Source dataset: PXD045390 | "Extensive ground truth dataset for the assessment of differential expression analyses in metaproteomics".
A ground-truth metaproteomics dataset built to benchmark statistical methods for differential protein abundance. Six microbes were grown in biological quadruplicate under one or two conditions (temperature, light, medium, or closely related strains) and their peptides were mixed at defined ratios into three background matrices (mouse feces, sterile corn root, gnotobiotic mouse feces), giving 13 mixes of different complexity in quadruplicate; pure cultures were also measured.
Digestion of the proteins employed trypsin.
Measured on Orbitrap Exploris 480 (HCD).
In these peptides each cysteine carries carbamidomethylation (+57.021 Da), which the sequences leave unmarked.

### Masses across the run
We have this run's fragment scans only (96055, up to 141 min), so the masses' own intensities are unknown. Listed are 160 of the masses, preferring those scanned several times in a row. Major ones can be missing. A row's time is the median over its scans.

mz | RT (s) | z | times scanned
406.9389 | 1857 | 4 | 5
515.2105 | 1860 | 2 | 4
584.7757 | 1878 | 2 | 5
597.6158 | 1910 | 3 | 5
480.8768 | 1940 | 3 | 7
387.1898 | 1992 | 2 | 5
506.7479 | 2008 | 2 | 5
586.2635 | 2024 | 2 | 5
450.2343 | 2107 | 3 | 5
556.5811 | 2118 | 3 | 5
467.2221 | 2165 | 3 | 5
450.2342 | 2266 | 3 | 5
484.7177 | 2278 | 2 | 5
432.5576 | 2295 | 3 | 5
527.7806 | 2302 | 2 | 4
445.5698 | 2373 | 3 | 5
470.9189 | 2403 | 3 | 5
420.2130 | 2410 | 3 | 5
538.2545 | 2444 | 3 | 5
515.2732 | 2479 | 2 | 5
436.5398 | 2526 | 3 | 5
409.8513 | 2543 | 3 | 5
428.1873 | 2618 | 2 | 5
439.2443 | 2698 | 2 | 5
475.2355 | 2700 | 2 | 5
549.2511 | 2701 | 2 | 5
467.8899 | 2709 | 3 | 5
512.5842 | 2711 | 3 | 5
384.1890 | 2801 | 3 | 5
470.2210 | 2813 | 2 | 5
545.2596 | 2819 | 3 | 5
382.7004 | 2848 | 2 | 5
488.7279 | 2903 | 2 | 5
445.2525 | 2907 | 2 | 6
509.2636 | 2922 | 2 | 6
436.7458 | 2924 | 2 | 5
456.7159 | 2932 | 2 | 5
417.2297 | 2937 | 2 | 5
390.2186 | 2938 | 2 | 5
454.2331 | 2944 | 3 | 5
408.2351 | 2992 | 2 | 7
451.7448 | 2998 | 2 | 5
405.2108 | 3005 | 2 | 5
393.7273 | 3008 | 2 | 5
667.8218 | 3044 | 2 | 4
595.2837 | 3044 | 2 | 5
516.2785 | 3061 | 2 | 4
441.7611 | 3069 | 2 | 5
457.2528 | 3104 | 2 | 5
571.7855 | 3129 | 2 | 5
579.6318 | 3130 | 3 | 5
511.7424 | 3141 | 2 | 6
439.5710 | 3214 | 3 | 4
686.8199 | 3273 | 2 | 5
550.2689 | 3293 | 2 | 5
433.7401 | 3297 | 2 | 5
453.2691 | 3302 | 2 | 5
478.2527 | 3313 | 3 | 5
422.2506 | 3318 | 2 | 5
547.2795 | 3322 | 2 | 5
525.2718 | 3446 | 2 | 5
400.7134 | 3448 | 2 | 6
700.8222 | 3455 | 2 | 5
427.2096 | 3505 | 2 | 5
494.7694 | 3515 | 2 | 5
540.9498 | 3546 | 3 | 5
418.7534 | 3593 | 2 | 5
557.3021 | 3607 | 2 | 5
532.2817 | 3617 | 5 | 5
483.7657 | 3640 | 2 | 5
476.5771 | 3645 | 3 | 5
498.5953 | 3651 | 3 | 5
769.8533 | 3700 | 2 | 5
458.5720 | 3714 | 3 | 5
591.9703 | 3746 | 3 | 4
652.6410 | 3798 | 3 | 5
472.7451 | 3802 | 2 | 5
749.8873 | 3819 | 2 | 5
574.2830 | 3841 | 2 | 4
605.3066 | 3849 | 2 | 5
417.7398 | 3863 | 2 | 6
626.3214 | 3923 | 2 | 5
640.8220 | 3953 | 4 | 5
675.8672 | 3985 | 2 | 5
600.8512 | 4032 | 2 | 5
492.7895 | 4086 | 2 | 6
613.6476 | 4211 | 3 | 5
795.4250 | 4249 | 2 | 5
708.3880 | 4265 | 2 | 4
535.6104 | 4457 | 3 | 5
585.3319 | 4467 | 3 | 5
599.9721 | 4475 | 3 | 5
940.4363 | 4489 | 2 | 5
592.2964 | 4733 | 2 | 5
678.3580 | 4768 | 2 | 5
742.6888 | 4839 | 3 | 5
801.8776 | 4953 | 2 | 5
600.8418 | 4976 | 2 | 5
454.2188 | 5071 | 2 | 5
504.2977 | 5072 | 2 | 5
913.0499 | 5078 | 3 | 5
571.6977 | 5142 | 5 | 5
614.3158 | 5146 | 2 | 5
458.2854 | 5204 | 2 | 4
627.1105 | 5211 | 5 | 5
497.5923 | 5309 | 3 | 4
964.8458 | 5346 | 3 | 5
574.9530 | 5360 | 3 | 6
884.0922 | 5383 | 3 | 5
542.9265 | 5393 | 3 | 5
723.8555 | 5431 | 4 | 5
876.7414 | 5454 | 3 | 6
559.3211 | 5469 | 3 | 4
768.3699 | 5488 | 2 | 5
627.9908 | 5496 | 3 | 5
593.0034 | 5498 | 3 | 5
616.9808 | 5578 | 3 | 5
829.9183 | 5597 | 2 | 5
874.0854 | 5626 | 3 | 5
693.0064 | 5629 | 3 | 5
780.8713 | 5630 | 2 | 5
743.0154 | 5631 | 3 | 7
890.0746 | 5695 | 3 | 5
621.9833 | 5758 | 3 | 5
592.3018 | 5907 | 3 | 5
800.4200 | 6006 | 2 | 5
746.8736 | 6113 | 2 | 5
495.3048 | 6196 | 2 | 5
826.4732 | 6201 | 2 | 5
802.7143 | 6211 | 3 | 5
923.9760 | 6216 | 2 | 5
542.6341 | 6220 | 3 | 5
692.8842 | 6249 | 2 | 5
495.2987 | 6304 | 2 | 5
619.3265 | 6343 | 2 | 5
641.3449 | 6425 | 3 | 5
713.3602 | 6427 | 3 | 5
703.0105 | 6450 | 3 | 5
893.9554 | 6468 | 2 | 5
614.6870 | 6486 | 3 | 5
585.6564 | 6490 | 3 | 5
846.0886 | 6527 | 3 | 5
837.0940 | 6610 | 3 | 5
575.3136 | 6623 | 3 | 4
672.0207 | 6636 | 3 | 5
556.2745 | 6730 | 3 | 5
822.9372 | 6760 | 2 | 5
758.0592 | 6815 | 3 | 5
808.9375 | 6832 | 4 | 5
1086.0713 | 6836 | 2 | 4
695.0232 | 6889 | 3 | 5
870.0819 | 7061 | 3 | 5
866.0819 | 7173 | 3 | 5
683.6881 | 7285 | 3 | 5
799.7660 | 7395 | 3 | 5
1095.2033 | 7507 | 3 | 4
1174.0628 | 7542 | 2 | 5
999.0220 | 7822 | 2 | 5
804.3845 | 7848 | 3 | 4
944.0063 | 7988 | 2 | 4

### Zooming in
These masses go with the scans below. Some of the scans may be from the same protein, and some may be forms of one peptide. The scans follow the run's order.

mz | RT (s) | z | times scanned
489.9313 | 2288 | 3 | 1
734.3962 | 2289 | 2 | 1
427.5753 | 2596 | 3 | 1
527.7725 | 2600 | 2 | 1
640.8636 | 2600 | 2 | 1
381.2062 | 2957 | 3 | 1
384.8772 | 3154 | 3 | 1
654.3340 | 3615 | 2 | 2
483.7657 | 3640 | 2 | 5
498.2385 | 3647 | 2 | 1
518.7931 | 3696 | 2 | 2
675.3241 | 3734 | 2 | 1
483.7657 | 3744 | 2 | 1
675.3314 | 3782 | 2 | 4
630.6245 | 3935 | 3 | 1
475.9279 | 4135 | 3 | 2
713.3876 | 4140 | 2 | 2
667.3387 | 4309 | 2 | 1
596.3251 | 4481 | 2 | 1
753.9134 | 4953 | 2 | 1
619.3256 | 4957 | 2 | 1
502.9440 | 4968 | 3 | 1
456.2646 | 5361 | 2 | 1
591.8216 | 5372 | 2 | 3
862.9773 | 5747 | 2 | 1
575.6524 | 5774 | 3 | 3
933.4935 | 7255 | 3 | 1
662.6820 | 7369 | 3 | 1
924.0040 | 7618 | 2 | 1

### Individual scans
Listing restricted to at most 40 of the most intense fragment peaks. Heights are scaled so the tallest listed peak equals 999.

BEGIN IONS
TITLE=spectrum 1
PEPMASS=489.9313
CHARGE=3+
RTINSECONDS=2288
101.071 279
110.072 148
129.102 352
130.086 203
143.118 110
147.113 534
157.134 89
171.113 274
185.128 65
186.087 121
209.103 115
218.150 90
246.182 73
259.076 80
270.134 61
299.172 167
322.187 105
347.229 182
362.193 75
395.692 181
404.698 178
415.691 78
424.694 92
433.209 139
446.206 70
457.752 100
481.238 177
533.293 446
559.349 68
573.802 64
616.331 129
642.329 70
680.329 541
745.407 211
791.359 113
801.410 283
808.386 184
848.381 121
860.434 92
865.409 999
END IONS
Annotation: y1 (147.113); y2 (218.150); y5 (559.349); y7 (745.407); y8 (860.434); y11(2+) (573.802); y12(2+) (642.329); b2 (185.128); b3 (322.187); b7(2+) (362.193); y1-H2O (129.102); y1-NH3 (130.086); a2 (157.134); immonium H (110.072)
Leading candidate: LAHASKN(+0.98)GEVELAK
Match confidence: secure, 98%

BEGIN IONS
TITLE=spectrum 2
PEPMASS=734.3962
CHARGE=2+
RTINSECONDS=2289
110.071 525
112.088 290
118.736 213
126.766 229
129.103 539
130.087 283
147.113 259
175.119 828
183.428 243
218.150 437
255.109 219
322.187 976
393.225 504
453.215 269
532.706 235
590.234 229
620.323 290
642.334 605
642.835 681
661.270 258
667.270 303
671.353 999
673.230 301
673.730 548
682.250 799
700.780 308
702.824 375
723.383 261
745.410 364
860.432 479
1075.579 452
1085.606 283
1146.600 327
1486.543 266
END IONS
Same neutral mass as scan 1, in a different charge state and at about the same time. Recurring here: that scan's b3, y1, y2, y7, y8 and y12(2+).
Annotation: y1 (147.113); y2 (218.150); y7 (745.410); y8 (860.432); y11 (1146.600); y12(2+) (642.334); b3 (322.187); b4 (393.225); b7 (723.383); y1-H2O (129.103); y1-NH3 (130.087); immonium H (110.071); y12(2+) iso1 (642.835)
Leading candidate: LAHASKN(+0.98)GEVELAK
Match confidence: secure, 99%

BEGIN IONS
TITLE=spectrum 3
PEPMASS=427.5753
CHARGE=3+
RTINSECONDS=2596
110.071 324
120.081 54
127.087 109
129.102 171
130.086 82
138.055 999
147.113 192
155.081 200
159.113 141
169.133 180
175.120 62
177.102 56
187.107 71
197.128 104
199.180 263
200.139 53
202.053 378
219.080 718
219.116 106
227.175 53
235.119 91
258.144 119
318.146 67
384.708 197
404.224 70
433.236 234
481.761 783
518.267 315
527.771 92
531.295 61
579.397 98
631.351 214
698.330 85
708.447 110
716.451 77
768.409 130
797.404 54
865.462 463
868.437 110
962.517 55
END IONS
Annotation: y1 (147.113); y5 (698.330); y6 (797.404); y7 (868.437); y9(2+) (527.771); b2 (227.175); y1-H2O (129.102); y1-NH3 (130.086); a2 (199.180); immonium H (110.071)
Leading candidate: ILSVAVHNHYK
Match confidence: secure, 99%
Apparently also in the isolation window: AM(+15.99)VPPHINAGTR, 3+, precursor 427.22. Ions: y1 (175.120); b2 (219.080); b3 (318.146); y4 (404.224); y5 (518.267); y6 (631.351); y7 (768.409); y8 (865.462); y9 (962.517)

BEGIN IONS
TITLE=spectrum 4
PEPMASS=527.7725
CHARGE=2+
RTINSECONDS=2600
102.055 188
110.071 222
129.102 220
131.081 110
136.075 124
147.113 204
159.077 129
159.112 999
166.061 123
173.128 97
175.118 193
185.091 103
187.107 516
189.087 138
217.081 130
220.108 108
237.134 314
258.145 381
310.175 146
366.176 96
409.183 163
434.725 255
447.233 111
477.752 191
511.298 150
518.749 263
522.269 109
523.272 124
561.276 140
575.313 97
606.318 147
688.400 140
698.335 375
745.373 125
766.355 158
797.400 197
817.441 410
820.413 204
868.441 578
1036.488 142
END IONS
Relative to scan 3, this peptide measures about 226.17 Da lighter. The peaks in common include that scan's y1, y5, y6 and y7.
Annotation: y1 (147.113); y2 (310.175); y3 (447.233); y4 (561.276); y5 (698.335); y6 (797.400); y7 (868.441); y7(2+) (434.725); b2 (187.107); b3 (258.145); b7 (745.373); y1-H2O (129.102); a2 (159.112); VH internal (237.134); immonium H (110.071); immonium Y (136.075)
Leading candidate: SVAVHNHYK
Match confidence: secure, 99%

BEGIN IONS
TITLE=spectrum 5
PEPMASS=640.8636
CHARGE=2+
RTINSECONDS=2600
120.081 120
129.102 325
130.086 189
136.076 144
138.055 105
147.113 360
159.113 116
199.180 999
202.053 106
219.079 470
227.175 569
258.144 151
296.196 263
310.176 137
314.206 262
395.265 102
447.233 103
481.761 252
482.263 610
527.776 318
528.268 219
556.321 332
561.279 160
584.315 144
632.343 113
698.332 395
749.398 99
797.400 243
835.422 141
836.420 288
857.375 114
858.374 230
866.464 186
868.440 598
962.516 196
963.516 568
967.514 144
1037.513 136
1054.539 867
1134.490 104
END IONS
The same neutral mass as scan 3, in a different charge state and at about the same time. The peaks in common include that scan's b2, y1, y5, y6, y7 and y9(2+).
Annotation: y1 (147.113); y2 (310.176); y3 (447.233); y4 (561.279); y5 (698.332); y6 (797.400); y7 (868.440); y8 (967.514); y9 (1054.539); y9(2+) (527.776); y10(2+) (584.315); b2 (227.175); b3 (314.206); y1-H2O (129.102); y1-NH3 (130.086); y9-NH3 (1037.513); b3-H2O (296.196); b4-H2O (395.265); a2 (199.180); p-NH3(2+) (632.343); SVA internal (258.144); immonium Y (136.076)
Leading candidate: ILSVAVHNHYK
Match confidence: probable, 90%

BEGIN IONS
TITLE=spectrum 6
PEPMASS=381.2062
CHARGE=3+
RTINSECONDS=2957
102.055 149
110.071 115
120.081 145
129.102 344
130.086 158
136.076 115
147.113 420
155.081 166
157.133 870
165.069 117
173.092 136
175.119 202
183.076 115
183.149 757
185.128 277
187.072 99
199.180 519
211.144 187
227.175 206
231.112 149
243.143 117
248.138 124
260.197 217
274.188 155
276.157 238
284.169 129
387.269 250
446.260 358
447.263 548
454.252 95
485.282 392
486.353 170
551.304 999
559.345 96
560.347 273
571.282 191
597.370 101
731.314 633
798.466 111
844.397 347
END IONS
Annotation: y1 (147.113); y2 (284.169); y5 (571.282); y6 (731.314); y7 (844.397); b2 (185.128); y1-H2O (129.102); y1-NH3 (130.086); a2 (157.133); immonium H (110.071)
Leading candidate: ALILCDTAHK
Match confidence: secure, 99%

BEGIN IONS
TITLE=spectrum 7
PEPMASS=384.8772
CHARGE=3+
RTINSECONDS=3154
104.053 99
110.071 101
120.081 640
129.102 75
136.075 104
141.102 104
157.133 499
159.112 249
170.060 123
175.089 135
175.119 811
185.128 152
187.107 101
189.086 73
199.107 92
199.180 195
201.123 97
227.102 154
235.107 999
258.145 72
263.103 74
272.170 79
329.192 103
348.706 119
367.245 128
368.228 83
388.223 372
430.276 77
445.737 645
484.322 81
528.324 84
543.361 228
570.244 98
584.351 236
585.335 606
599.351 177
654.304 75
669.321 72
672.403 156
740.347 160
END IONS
Against scan 3, this peptide measures about 128.09 Da lighter. Moved by the same mass: scan 3's y5 to 570.244 (y4 here), y6 to 669.321 (y5 here), y7 to 740.347 (y6 here).
Annotation: y4 (570.244); y5 (669.321); y6 (740.347); b5 (484.322); a2 (199.180); immonium H (110.071); immonium Y (136.075)
Leading candidate: ILSVAVHNHY
Match confidence: uncertain, 60%

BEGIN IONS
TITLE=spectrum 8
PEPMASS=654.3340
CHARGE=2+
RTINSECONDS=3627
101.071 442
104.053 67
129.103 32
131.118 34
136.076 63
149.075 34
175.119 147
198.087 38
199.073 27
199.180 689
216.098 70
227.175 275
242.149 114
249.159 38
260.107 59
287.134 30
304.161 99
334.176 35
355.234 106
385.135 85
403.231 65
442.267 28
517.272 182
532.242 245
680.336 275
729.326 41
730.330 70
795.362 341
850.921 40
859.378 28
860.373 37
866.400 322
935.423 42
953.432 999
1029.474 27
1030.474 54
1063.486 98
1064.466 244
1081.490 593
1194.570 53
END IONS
Annotation: y1 (175.119); y2 (304.161); y3 (403.231); y4 (517.272); y5 (680.336); y6 (795.362); y7 (866.400); y8 (953.432); y9 (1081.490); y10 (1194.570); b2 (227.175); b3 (355.234); b4 (442.267); y2-NH3 (287.134); y8-H2O (935.423); y9-H2O (1063.486); y9-NH3 (1064.466); y9-H2O(2+) (532.242); a2 (199.180); QS-H2O internal (198.087); QS internal (216.098); LQ internal (242.149); immonium Q (101.071); immonium Y (136.076)
Leading candidate: LLQSADYNVER
Match confidence: secure, 99%

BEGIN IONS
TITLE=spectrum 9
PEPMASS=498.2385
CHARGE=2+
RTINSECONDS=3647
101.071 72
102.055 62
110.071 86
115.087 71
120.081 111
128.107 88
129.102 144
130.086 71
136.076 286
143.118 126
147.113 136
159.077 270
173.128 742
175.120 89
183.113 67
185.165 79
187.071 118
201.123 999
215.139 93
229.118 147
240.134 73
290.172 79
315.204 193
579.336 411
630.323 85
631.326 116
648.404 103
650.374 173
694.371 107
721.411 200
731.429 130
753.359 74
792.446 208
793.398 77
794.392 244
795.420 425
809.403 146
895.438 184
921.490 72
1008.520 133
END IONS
Annotation: y1 (147.113); y6 (694.371); y7 (809.403); b2 (187.071); y1-H2O (129.102); y1-NH3 (130.086); y2-NH3 (201.123); a2 (159.077); immonium E (102.055); immonium F (120.081)
Leading candidate: DADFTEVAK
Match confidence: probable, 90%
Apparently also in the isolation window: DLGTVSEAAAPAHVR, 3+, precursor 498.59. Ions: y1 (175.120); b2 (229.118); y5 (579.336); y6 (650.374); y7 (721.411); y8 (792.446); y9 (921.490); y10 (1008.520)

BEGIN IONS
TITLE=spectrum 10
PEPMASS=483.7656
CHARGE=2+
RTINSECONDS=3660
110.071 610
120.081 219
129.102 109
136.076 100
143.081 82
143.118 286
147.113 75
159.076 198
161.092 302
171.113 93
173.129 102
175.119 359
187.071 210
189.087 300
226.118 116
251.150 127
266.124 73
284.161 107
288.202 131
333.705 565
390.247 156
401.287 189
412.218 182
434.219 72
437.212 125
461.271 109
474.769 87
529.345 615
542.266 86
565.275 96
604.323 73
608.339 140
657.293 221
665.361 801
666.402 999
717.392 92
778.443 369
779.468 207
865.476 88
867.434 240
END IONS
Annotation: y1 (147.113); y5 (461.271); y6 (608.339); y7 (665.361); y8 (778.443); y9 (865.476); b2 (189.087); y1-H2O (129.102); b3-H2O (284.161); a2 (161.092); immonium F (120.081)
Leading candidate: TSIGFGASVK
Match confidence: secure, 99%

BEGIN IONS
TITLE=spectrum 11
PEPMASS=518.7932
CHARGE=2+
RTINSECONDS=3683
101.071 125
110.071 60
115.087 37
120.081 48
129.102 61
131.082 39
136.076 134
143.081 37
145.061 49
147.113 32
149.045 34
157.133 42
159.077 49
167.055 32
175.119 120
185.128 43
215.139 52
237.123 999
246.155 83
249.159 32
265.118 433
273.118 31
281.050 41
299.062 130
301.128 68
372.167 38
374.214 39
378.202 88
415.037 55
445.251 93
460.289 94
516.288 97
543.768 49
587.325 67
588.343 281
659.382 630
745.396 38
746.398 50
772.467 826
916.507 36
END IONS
Annotation: y1 (175.119); y2 (246.155); y4 (460.289); y5 (588.343); y6 (659.382); y7 (772.467); b2 (265.118); b3 (378.202); a2 (237.123); LA-CO internal (157.133); LA internal (185.128); TL internal (215.139); immonium Q (101.071); immonium Y (136.076)
Leading candidate: TYLAQTLAR
Match confidence: secure, 99%
Apparently also in the isolation window: SGQLLHGISAAAAQAR, 3+, precursor 517.62. Ions: b2 (145.061); b3 (273.118); y3 (374.214); y4 (445.251); y5 (516.288); y6 (587.325); y8 (745.396)

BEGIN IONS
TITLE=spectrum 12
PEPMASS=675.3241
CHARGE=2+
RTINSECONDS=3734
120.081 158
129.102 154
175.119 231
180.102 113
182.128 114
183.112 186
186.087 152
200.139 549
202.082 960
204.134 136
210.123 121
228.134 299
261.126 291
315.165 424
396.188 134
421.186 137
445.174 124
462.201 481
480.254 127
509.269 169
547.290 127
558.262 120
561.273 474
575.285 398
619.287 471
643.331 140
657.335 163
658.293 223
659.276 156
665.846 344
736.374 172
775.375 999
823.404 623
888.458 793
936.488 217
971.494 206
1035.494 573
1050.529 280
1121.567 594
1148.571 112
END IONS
Annotation: y2 (204.134); y4 (421.186); y6 (619.287); y8 (775.375); y9 (888.458); y10 (1035.494); y11 (1148.571); b2 (202.082); b3 (315.165); b4 (462.201); b5 (575.285); y1-H2O (129.102); y7-H2O (658.293); y7-NH3 (659.276); y10-CH4SO (971.494); b4-NH3 (445.174); b5-NH3 (558.262); a5 (547.290); p-CH4SO(2+) (643.331); IM(+15.99) internal (261.126)
Leading candidate: SNIM(+15.99)LVGPTGCGK
Match confidence: probable, 90%
Apparently also in the isolation window: QVANLSQQFGTR, 2+, precursor 674.85. Ions: y1 (175.119); b2 (228.134); y4 (480.254); y6 (736.374); y7 (823.404); y8 (936.488); y9 (1050.529); y10 (1121.567)

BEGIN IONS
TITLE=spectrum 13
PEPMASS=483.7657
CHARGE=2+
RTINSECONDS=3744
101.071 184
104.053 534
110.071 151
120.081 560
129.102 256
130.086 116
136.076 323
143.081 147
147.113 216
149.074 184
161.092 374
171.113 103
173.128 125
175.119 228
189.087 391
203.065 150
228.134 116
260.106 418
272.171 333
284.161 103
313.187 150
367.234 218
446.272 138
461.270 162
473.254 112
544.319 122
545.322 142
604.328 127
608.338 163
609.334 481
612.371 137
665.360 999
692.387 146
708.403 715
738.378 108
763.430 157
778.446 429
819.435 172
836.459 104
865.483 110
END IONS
Same precursor as scan 10. Shared peaks include that scan's b2, y1, y5, y6, y7, y8 and y9.
Annotation: y1 (147.113); y5 (461.270); y6 (608.338); y7 (665.360); y8 (778.446); y9 (865.483); b2 (189.087); y1-H2O (129.102); y1-NH3 (130.086); b3-H2O (284.161); a2 (161.092); immonium F (120.081)
Leading candidate: TSIGFGASVK
Match confidence: secure, 99%
Apparently also in the isolation window: MQVYALSR, 2+, precursor 484.25. Ions: y1 (175.119); b2 (260.106); y4 (446.272); y5 (609.334); y6 (708.403); y7 (836.459)

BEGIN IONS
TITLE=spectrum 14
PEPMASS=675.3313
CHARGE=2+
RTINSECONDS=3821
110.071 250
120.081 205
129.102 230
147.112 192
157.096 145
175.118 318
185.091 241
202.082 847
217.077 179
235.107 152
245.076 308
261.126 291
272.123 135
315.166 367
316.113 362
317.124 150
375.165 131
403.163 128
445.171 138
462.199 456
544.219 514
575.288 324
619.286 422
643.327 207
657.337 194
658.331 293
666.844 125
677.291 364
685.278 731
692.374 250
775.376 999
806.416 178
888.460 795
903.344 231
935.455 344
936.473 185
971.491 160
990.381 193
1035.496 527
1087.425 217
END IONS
Same precursor as scan 12. Recurring here: scan 12's b2, b3, b4, b5, y6, y8, y9 and y10.
Annotation: y1 (147.112); y6 (619.286); y8 (775.376); y9 (888.460); y10 (1035.496); b2 (202.082); b3 (315.166); b4 (462.199); b5 (575.288); y1-H2O (129.102); y10-CH4SO (971.491); b4-NH3 (445.171); p-CH4SO(2+) (643.327); VG internal (157.096); IM(+15.99) internal (261.126)
Leading candidate: SNIM(+15.99)LVGPTGCGK
Match confidence: secure, 99%

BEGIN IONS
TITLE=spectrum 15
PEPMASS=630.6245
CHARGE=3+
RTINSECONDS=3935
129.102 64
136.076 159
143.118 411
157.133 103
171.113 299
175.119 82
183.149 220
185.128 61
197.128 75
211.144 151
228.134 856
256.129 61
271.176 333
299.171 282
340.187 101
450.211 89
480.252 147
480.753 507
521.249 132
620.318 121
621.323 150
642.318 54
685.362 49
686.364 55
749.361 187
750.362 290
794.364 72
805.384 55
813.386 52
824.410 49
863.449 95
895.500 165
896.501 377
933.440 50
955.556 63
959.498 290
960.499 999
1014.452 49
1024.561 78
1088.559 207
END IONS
Annotation: y1 (175.119); y6 (794.364); y8 (1014.452); b6 (642.318); b7 (805.384); b9 (933.440); immonium Y (136.076)
Leading candidate: RPESTAYAGYCNMLTR
Match confidence: probable, 90%
Apparently also in the isolation window: AVGAPIEVAGM(+15.99)AR, 2+, precursor 629.33. Ions: b2 (171.113); b3 (228.134); b4 (299.171); y4 (450.211); y5 (521.249); y6 (620.318); y7 (749.361); y9 (959.498)

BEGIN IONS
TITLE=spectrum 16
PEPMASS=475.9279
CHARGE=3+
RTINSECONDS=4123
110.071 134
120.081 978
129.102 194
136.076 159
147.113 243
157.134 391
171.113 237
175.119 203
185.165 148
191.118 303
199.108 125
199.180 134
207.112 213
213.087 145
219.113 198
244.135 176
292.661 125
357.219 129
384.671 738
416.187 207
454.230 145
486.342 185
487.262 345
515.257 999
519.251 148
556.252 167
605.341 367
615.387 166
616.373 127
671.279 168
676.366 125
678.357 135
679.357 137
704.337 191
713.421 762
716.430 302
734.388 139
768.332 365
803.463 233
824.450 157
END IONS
Annotation: y1 (147.113); y5 (616.373); y6 (713.421); y6(2+) (357.219); b4 (416.187); b5 (515.257); y1-H2O (129.102); a5 (487.262); PQDI internal (454.230)
Leading candidate: SRDGVPTPQDIIK
Match confidence: probable, 90%
Apparently also in the isolation window: FSTEIVVR, 2+, precursor 475.77. Ions: y1 (175.119); y4 (486.342); y5 (615.387); y6 (716.430); y7 (803.463)

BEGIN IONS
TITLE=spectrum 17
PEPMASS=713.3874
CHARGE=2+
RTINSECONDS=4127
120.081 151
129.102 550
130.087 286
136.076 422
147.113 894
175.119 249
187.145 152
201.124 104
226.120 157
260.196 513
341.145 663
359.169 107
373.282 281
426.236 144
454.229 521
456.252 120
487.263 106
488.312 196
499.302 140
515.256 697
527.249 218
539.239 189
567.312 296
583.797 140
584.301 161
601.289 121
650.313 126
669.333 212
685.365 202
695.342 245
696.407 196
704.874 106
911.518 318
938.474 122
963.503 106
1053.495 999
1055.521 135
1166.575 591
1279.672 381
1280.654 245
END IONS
Annotation: y1 (147.113); y2 (260.196); y3 (373.282); y4 (488.312); y8 (911.518); b3 (359.169); b5 (515.256); b9 (938.474); b10 (1053.495); b10(2+) (527.249); b11 (1166.575); b11(2+) (583.797); b12 (1279.672); y1-H2O (129.102); y1-NH3 (130.087); b7-H2O (695.342); a5 (487.263); p-NH3(2+) (704.874); PQ internal (226.120); PQD internal (341.145); PQDI internal (454.229); PQDII internal (567.312); b11(2+) iso1 (584.301)
Leading candidate: SRDGVPTPQDIIK
Match confidence: secure, 99%

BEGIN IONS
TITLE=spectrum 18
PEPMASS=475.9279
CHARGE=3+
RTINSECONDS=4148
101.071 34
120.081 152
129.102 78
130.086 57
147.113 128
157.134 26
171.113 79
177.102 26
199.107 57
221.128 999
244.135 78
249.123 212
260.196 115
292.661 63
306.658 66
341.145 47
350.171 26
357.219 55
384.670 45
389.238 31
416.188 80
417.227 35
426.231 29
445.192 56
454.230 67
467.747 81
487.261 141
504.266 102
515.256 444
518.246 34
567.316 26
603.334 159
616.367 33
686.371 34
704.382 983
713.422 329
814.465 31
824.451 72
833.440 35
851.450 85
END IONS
Same precursor as scan 16 and at about the same time. Recurring here: scan 16's b4, b5, y1, y5 and y6.
Annotation: y1 (147.113); y2 (260.196); y5 (616.367); y6 (713.422); y7 (814.465); b4 (416.188); b5 (515.256); b6(2+) (306.658); y1-H2O (129.102); y1-NH3 (130.086); b10-H2O(2+) (518.246); a5 (487.261); PQD internal (341.145); PQDI internal (454.230); PQDII internal (567.316); immonium Q (101.071)
Leading candidate: SRDGVPTPQDIIK
Match confidence: secure, 99%
Apparently also in the isolation window: TFTVDELK, 2+, precursor 476.75. Ions: b2 (249.123); b3 (350.171); y3 (389.238); y4 (504.266); y5 (603.334); y6 (704.382); y7 (851.450)

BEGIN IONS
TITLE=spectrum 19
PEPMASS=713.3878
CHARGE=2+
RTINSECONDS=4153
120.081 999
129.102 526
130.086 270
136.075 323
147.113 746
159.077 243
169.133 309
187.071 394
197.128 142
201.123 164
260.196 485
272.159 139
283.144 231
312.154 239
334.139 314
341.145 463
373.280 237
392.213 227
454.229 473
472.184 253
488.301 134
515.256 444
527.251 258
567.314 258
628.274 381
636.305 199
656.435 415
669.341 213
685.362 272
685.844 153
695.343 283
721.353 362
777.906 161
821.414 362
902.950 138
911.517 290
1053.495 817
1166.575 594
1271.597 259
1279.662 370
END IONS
The same precursor as scan 17 and at about the same time. The peaks in common include scan 17's b10, b10(2+), b11, b12, y1, y2, y3 and y8.
Annotation: y1 (147.113); y2 (260.196); y3 (373.280); y8 (911.517); b5 (515.256); b10 (1053.495); b10(2+) (527.251); b11 (1166.575); b12 (1279.662); y1-H2O (129.102); y1-NH3 (130.086); b7-H2O (695.343); PQD internal (341.145); PQDI internal (454.229); PQDII internal (567.314)
Leading candidate: SRDGVPTPQDIIK
Match confidence: probable, 90%

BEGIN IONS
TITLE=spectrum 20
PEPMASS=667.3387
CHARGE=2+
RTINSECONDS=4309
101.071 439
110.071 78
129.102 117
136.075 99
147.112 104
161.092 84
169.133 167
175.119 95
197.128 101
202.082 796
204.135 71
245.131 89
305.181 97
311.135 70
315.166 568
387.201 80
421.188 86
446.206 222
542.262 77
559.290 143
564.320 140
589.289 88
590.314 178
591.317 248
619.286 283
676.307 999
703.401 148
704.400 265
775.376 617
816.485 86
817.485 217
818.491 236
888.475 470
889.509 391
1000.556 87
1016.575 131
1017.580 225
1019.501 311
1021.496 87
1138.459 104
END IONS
Compared with scan 12, this peptide measures about 15.97 Da lighter. The peaks in common include that scan's b2, b3, y2, y4, y6 and y8. Shifted by that mass: that scan's y10 to 1019.501.
Annotation: y1 (147.112); y2 (204.135); y4 (421.188); y6 (619.286); y7 (676.307); y8 (775.376); y10 (1019.501); b2 (202.082); b3 (315.166); b4 (446.206); b5 (559.290); y1-H2O (129.102); b5-NH3 (542.262); IM internal (245.131)
Leading candidate: SNIMLVGPTGCGK
Match confidence: probable, 90%
Apparently also in the isolation window: TSQQALLGDISAK, 2+, precursor 666.36. Ions: y3 (305.181); y6 (590.314); y7 (703.401); y8 (816.485)

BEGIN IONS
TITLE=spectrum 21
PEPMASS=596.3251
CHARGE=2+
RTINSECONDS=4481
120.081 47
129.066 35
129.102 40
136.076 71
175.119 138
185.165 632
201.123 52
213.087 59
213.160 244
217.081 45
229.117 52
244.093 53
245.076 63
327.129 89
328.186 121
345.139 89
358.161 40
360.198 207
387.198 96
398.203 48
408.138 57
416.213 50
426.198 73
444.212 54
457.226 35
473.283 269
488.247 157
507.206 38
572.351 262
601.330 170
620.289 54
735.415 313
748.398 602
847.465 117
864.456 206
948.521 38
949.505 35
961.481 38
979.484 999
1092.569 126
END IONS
Annotation: y1 (175.119); y3 (360.198); y4 (473.283); y5 (572.351); y6 (735.415); y7 (864.456); y8 (979.484); y9 (1092.569); b2 (213.160); b3 (328.186); b4 (457.226); b5 (620.289); y8-H2O (961.481); a2 (185.165); LD-CO internal (201.123); DE-CO internal (217.081); LD internal (229.117); DE internal (245.076); LDE internal (358.161); DEY internal (408.138); DEYV internal (507.206); immonium Y (136.076)
Leading candidate: VLDEYVIGQR
Match confidence: secure, 99%
Apparently also in the isolation window: AGDTVFLTPDR, 2+, precursor 596.30. Ions: b2 (129.066); b3 (244.093); b4 (345.139); y3 (387.198); b5 (444.212); y4 (488.247); y5 (601.330); y6 (748.398); y7 (847.465)

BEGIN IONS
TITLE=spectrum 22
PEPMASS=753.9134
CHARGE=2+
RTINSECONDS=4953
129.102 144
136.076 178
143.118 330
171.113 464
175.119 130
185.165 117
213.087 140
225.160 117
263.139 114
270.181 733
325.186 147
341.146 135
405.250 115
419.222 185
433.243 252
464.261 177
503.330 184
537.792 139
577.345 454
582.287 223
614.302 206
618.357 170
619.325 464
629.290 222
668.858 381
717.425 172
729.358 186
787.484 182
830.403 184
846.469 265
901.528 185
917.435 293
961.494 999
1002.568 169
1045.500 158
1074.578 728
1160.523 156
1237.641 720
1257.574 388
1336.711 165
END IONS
Annotation: y1 (175.119); y4 (503.330); y5 (618.357); y6 (717.425); y7 (846.469); y8 (961.494); y9 (1074.578); y9(2+) (537.792); y10 (1237.641); y10(2+) (619.325); y11 (1336.711); y11(2+) (668.858); b2 (171.113); b3 (270.181); b4 (433.243); a2 (143.118); a4 (405.250); VY internal (263.139); immonium Y (136.076)
Leading candidate: GIVYIDEVDKISR
Match confidence: secure, 99%
Apparently also in the isolation window: LVHNLPLNTPDQSTFYGGTGK, 3+, precursor 753.72. Ions: y5 (419.222); b4 (464.261); b5 (577.345); y6 (582.287); y7 (729.358); b7 (787.484); y8 (830.403); b8 (901.528); y9 (917.435); b9 (1002.568); y10 (1045.500); y11 (1160.523); y12 (1257.574)

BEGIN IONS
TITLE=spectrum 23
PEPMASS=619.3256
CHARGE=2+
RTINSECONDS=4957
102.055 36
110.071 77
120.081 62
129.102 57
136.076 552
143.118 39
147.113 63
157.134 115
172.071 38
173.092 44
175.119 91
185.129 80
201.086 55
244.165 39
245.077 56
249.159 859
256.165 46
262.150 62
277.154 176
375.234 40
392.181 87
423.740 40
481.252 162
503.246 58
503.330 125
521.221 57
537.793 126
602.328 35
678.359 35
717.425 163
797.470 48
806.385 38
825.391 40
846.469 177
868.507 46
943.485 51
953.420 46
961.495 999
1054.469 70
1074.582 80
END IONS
Against scan 22, this peptide measures about 269.18 Da lighter. Shared peaks include scan 22's y1, y4, y6, y7, y8, y9 and y9(2+).
Annotation: y1 (175.119); y2 (262.150); y3 (375.234); y4 (503.330); y6 (717.425); y7 (846.469); y7(2+) (423.740); y8 (961.495); y8(2+) (481.252); y9 (1074.582); y9(2+) (537.793); b2 (277.154); b3 (392.181); b4 (521.221); y8-H2O (943.485); a2 (249.159); DE internal (245.077); immonium E (102.055); immonium Y (136.076)
Leading candidate: YIDEVDKISR
Match confidence: secure, 99%

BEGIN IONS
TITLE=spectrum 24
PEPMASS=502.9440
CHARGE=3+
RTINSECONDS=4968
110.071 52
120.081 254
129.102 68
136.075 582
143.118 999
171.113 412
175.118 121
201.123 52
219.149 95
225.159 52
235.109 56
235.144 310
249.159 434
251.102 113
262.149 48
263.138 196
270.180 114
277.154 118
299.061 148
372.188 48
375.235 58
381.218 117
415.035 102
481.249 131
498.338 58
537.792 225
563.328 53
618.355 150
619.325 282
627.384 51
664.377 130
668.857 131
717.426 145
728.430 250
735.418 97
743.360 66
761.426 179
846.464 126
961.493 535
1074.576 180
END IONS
The same neutral mass as scan 22, at another charge and at about the same time. Shared peaks include that scan's y5, y6, y7, y8, y9, y9(2+), y10(2+) and y11(2+).
Annotation: y1 (175.118); y2 (262.149); y3 (375.235); y5 (618.355); y6 (717.426); y7 (846.464); y8 (961.493); y8(2+) (481.249); y9 (1074.576); y9(2+) (537.792); y10(2+) (619.325); y11(2+) (668.857); b2 (171.113); b3 (270.180); a2 (143.118); IS internal (201.123); VY-CO internal (235.144); YI-CO internal (249.159); VY internal (263.138); YI internal (277.154); immonium Y (136.075)
Leading candidate: GIVYIDEVDKISR
Match confidence: secure, 99%

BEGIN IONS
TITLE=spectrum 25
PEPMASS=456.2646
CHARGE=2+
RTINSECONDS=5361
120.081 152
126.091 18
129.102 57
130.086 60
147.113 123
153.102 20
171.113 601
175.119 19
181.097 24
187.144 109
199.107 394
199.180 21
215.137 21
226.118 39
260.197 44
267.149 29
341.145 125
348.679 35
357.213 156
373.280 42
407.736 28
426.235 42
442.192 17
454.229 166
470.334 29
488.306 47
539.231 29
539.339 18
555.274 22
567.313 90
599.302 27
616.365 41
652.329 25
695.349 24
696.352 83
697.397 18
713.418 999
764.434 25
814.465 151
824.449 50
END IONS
Compared with scan 17, the neutral mass is about 514.25 Da lighter. Shared peaks include that scan's y1, y2, y3 and y4. Shifted by that mass: scan 17's b11 to 652.329 (b6 here).
Annotation: y1 (147.113); y2 (260.197); y3 (373.280); y4 (488.306); y5 (616.365); y6 (713.418); y6(2+) (357.213); y7 (814.465); y7(2+) (407.736); b2 (199.107); b6 (652.329); y1-H2O (129.102); y1-NH3 (130.086); b2-H2O (181.097); a2 (171.113); PQ internal (226.118); PQD internal (341.145); TPQD internal (442.192); PQDI internal (454.229); PQDII internal (567.313)
Leading candidate: PTPQDIIK
Match confidence: secure, 99%

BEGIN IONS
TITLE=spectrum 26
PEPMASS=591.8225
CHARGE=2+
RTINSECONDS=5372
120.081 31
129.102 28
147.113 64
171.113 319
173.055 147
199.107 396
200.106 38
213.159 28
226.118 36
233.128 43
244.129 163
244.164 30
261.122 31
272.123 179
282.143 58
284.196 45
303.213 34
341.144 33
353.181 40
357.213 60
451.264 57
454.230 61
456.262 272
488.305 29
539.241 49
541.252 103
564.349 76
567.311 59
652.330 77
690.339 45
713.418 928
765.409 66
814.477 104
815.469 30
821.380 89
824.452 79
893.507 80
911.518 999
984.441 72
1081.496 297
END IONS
Relative to scan 17, this peptide measures about 243.13 Da lighter. Shared peaks include that scan's y1, y4 and y8. Moved by the same mass: that scan's b5 to 272.123 (b3 here).
Annotation: y1 (147.113); y4 (488.305); y6 (713.418); y6(2+) (357.213); y8 (911.518); y8(2+) (456.262); b2 (173.055); b3 (272.123); y1-H2O (129.102); y8-H2O (893.507); a3 (244.129); PT-CO internal (171.113); PT internal (199.107); PQ internal (226.118); PQD internal (341.144); PQDI internal (454.230); PTPQD internal (539.241); PQDII internal (567.311); PTPQDI internal (652.330)
Leading candidate: DGVPTPQDIIK
Match confidence: secure, 99%
Apparently also in the isolation window: QAVAVLLPYMEEEKR, 3+, precursor 592.65. Ions: y2 (303.213); y5 (690.339); y6 (821.380); y7 (984.441); y8 (1081.496)

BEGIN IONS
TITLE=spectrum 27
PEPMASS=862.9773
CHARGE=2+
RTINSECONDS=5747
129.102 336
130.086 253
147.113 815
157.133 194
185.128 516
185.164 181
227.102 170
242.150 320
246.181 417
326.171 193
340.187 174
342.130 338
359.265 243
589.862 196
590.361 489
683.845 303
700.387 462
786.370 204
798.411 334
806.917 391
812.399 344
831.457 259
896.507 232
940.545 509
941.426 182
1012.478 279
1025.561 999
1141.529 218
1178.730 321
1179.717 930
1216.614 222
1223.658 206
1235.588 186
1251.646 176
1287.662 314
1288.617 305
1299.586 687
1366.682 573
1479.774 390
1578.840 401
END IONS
Annotation: y1 (147.113); y2 (246.181); y3 (359.265); y6 (700.387); b9 (1025.561); b11 (1251.646); b12 (1366.682); b12(2+) (683.845); b13 (1479.774); b14 (1578.840); y1-NH3 (130.086); y7-NH3 (812.399); a2 (129.102); a11 (1223.658); EP internal (227.102); PED internal (342.130)
Leading candidate: VGEVLRELEPEDLVK
Match confidence: probable, 90%
Apparently also in the isolation window: IPEVAEM(+15.99)PNLIEVQK, 2+, precursor 863.46. Ions: b3 (340.187); b7 (786.370); y8 (940.545); y11 (1287.662)

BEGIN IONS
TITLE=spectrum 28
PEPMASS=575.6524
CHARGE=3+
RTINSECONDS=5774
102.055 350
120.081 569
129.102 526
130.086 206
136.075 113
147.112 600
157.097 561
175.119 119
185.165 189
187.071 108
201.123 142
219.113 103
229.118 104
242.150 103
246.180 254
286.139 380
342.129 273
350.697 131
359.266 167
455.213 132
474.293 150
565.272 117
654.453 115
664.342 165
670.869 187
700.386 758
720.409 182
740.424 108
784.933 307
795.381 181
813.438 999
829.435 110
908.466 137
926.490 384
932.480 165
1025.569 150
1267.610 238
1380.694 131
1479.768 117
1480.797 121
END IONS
The same neutral mass as scan 27, at another charge and at about the same time. Shared peaks include scan 27's b9, b13, y1, y2, y3 and y6.
Annotation: y1 (147.112); y2 (246.180); y3 (359.266); y4 (474.293); y6 (700.386); y6(2+) (350.697); y7 (829.435); y11(2+) (670.869); y12(2+) (720.409); y13(2+) (784.933); y14(2+) (813.438); b2 (157.097); b3 (286.139); b9 (1025.569); b13 (1479.768); y1-NH3 (130.086); a2 (129.102); GE internal (187.071); EV-CO internal (201.123); EV internal (229.118); PED internal (342.129); PEDL internal (455.213); immonium E (102.055)
Leading candidate: VGEVLRELEPEDLVK
Match confidence: secure, 99%

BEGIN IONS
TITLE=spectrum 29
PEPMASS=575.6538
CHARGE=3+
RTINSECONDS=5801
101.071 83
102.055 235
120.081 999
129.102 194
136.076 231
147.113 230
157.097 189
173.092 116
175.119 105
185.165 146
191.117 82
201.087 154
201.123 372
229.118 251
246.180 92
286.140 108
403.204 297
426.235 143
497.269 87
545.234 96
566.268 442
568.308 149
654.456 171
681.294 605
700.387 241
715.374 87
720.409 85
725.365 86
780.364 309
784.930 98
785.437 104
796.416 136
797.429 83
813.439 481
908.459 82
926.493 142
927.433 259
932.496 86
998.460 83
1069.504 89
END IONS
The same neutral mass as scan 27, in a different charge state. The peaks in common include scan 27's y1, y2 and y6.
Annotation: y1 (147.113); y2 (246.180); y6 (700.387); y12(2+) (720.409); y13(2+) (784.930); y14(2+) (813.439); b2 (157.097); b3 (286.140); a2 (129.102); immonium E (102.055); y13(2+) iso1 (785.437)
Leading candidate: VGEVLRELEPEDLVK
Match confidence: probable, 90%
Apparently also in the isolation window: VEPSLQAAFVDYGGNR, 3+, precursor 574.95. Ions: y1 (175.119); b2 (229.118); y4 (403.204); y5 (566.268); y6 (681.294); y7 (780.364); b8 (796.416); y8 (927.433); y10 (1069.504)

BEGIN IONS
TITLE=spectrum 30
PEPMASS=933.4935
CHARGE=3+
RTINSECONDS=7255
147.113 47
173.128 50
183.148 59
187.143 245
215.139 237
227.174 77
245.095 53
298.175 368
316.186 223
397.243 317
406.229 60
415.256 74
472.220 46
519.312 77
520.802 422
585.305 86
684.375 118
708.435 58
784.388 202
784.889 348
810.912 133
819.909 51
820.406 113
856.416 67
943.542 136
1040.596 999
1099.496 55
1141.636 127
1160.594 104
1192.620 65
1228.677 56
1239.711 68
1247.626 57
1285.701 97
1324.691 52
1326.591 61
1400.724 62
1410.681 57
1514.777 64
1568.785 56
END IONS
Annotation: y1 (147.113); y4 (406.229); y5 (519.312); y9 (943.542); y10 (1040.596); y10(2+) (520.802); y11 (1141.636); y12 (1228.677); y13 (1285.701); y14 (1400.724); b2 (215.139); b3 (316.186); b4 (415.256); b3-H2O (298.175); b4-H2O (397.243); a2 (187.143); PTIC internal (472.220); PTICI internal (585.305); PTICIV internal (684.375)
Leading candidate: TITVPTICIVGDQDGSTPPDLVLSTAK
Match confidence: probable, 90%

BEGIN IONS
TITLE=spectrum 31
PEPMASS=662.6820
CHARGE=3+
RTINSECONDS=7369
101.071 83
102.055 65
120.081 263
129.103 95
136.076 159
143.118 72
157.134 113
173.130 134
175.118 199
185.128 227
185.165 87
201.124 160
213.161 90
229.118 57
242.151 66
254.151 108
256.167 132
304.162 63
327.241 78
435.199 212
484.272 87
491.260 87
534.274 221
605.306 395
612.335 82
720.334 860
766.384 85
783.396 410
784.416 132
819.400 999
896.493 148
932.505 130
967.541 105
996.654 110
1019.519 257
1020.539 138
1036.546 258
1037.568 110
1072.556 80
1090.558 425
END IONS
Annotation: y1 (175.118); y2 (304.162); y3 (435.199); y4 (534.274); y5 (605.306); y6 (720.334); y7 (819.400); y8 (932.505); y9 (1019.519); y10 (1090.558); b2 (185.128); b3 (256.167); b5 (484.272); b6 (612.335); b8 (783.396); b9 (896.493); y10-H2O (1072.556); b8-NH3 (766.384); b11-H2O (1036.546); a2 (157.134); SI-CO internal (173.130); IV-CO internal (185.165); SI internal (201.124); IV internal (213.161); VE internal (229.118); AAV internal (242.151); immonium Q (101.071); immonium E (102.055)
Leading candidate: IAAVEQNGIASIVDAVMER
Match confidence: secure, 99%

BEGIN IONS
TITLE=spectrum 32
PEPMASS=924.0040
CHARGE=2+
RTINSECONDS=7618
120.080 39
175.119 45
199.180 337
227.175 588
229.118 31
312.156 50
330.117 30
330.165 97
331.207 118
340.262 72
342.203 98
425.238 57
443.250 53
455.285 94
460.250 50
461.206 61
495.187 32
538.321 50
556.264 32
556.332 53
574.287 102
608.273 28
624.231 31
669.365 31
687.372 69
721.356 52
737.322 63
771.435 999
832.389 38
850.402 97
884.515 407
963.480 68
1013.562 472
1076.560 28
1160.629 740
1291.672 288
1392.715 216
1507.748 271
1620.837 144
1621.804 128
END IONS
Annotation: y1 (175.119); y3 (331.207); y4 (460.250); y7 (771.435); y8 (884.515); y9 (1013.562); y10 (1160.629); y11 (1291.672); y12 (1392.715); y13 (1507.748); y14 (1620.837); b2 (227.175); b3 (340.262); b4 (455.285); b5 (556.332); b6 (687.372); b8 (963.480); b9 (1076.560); b5-H2O (538.321); b6-H2O (669.365); a2 (199.180); LD internal (229.118); LDT-H2O internal (312.156); LDT internal (330.165); LLD internal (342.203); LLDT internal (443.250); LDTM internal (461.206); DTMF internal (495.187); immonium F (120.080)
Leading candidate: ILLDTMFELPTLEGVR
Match confidence: secure, 99%

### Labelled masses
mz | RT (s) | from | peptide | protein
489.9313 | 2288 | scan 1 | LAHASKN(+0.98)GEVELAK | clpX
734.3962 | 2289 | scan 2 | LAHASKN(+0.98)GEVELAK | clpX
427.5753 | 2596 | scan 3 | ILSVAVHNHYK | clpX
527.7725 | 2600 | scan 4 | SVAVHNHYK | clpX
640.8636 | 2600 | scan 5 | ILSVAVHNHYK | clpX
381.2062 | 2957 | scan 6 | ALILCDTAHK | B-ketoadipate enol-lactone hydrolase (Q1M6U8)
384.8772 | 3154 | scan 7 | ILSVAVHNHY (uncertain) | clpX, if the peptide is right
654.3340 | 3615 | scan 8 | LLQSADYNVER | clpX
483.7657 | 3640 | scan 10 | TSIGFGASVK | clpX
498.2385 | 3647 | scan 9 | DADFTEVAK | B-ketoadipate enol-lactone hydrolase (Q1M6U8)
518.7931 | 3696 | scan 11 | TYLAQTLAR | clpX
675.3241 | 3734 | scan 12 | SNIM(+15.99)LVGPTGCGK | clpX
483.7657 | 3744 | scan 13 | TSIGFGASVK | clpX
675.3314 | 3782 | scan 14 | SNIM(+15.99)LVGPTGCGK | clpX
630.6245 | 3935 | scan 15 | RPESTAYAGYCNMLTR | B-ketoadipate enol-lactone hydrolase (Q1M6U8)
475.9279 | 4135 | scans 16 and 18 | SRDGVPTPQDIIK | clpX
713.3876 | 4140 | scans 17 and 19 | SRDGVPTPQDIIK | clpX
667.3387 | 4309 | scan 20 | SNIMLVGPTGCGK | clpX
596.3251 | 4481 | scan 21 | VLDEYVIGQR | clpX
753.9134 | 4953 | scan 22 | GIVYIDEVDKISR | clpX
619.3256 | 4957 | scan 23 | YIDEVDKISR | clpX
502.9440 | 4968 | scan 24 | GIVYIDEVDKISR | clpX
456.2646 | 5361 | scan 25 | PTPQDIIK | clpX
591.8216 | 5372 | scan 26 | DGVPTPQDIIK | clpX
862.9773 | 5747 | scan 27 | VGEVLRELEPEDLVK | clpX
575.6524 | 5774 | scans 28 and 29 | VGEVLRELEPEDLVK | clpX
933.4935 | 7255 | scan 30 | TITVPTICIVGDQDGSTPPDLVLSTAK | B-ketoadipate enol-lactone hydrolase (Q1M6U8)
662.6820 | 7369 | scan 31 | IAAVEQNGIASIVDAVMER | B-ketoadipate enol-lactone hydrolase (Q1M6U8)
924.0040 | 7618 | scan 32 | ILLDTMFELPTLEGVR | clpX

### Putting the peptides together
- Scans 1, 2, 3, 4, 5, 8, 10, 11, 12, 13, 14, 16, 17, 18, 19, 20, 21, 22, 23, 24, 25, 26, 27, 28, 29 and 32: 15 peptides of ATP-dependent Clp protease ATP-binding subunit ClpX (clpX, Q1MIM6, Rhizobium johnstonii). These scans cover residues 62-84, 89-99, 101-136, 167-177, 181-193, 267-276, 283-297 and 379-394 of its 425 residues. Scan 7 may belong here too.
- Scans 6, 9, 15, 30 and 31: 5 peptides of B-ketoadipate enol-lactone hydrolase (pRL110089, Q1M6U8, Rhizobium johnstonii). These scans cover residues 115-124, 135-153, 161-176 and 191-226 of its 269 residues.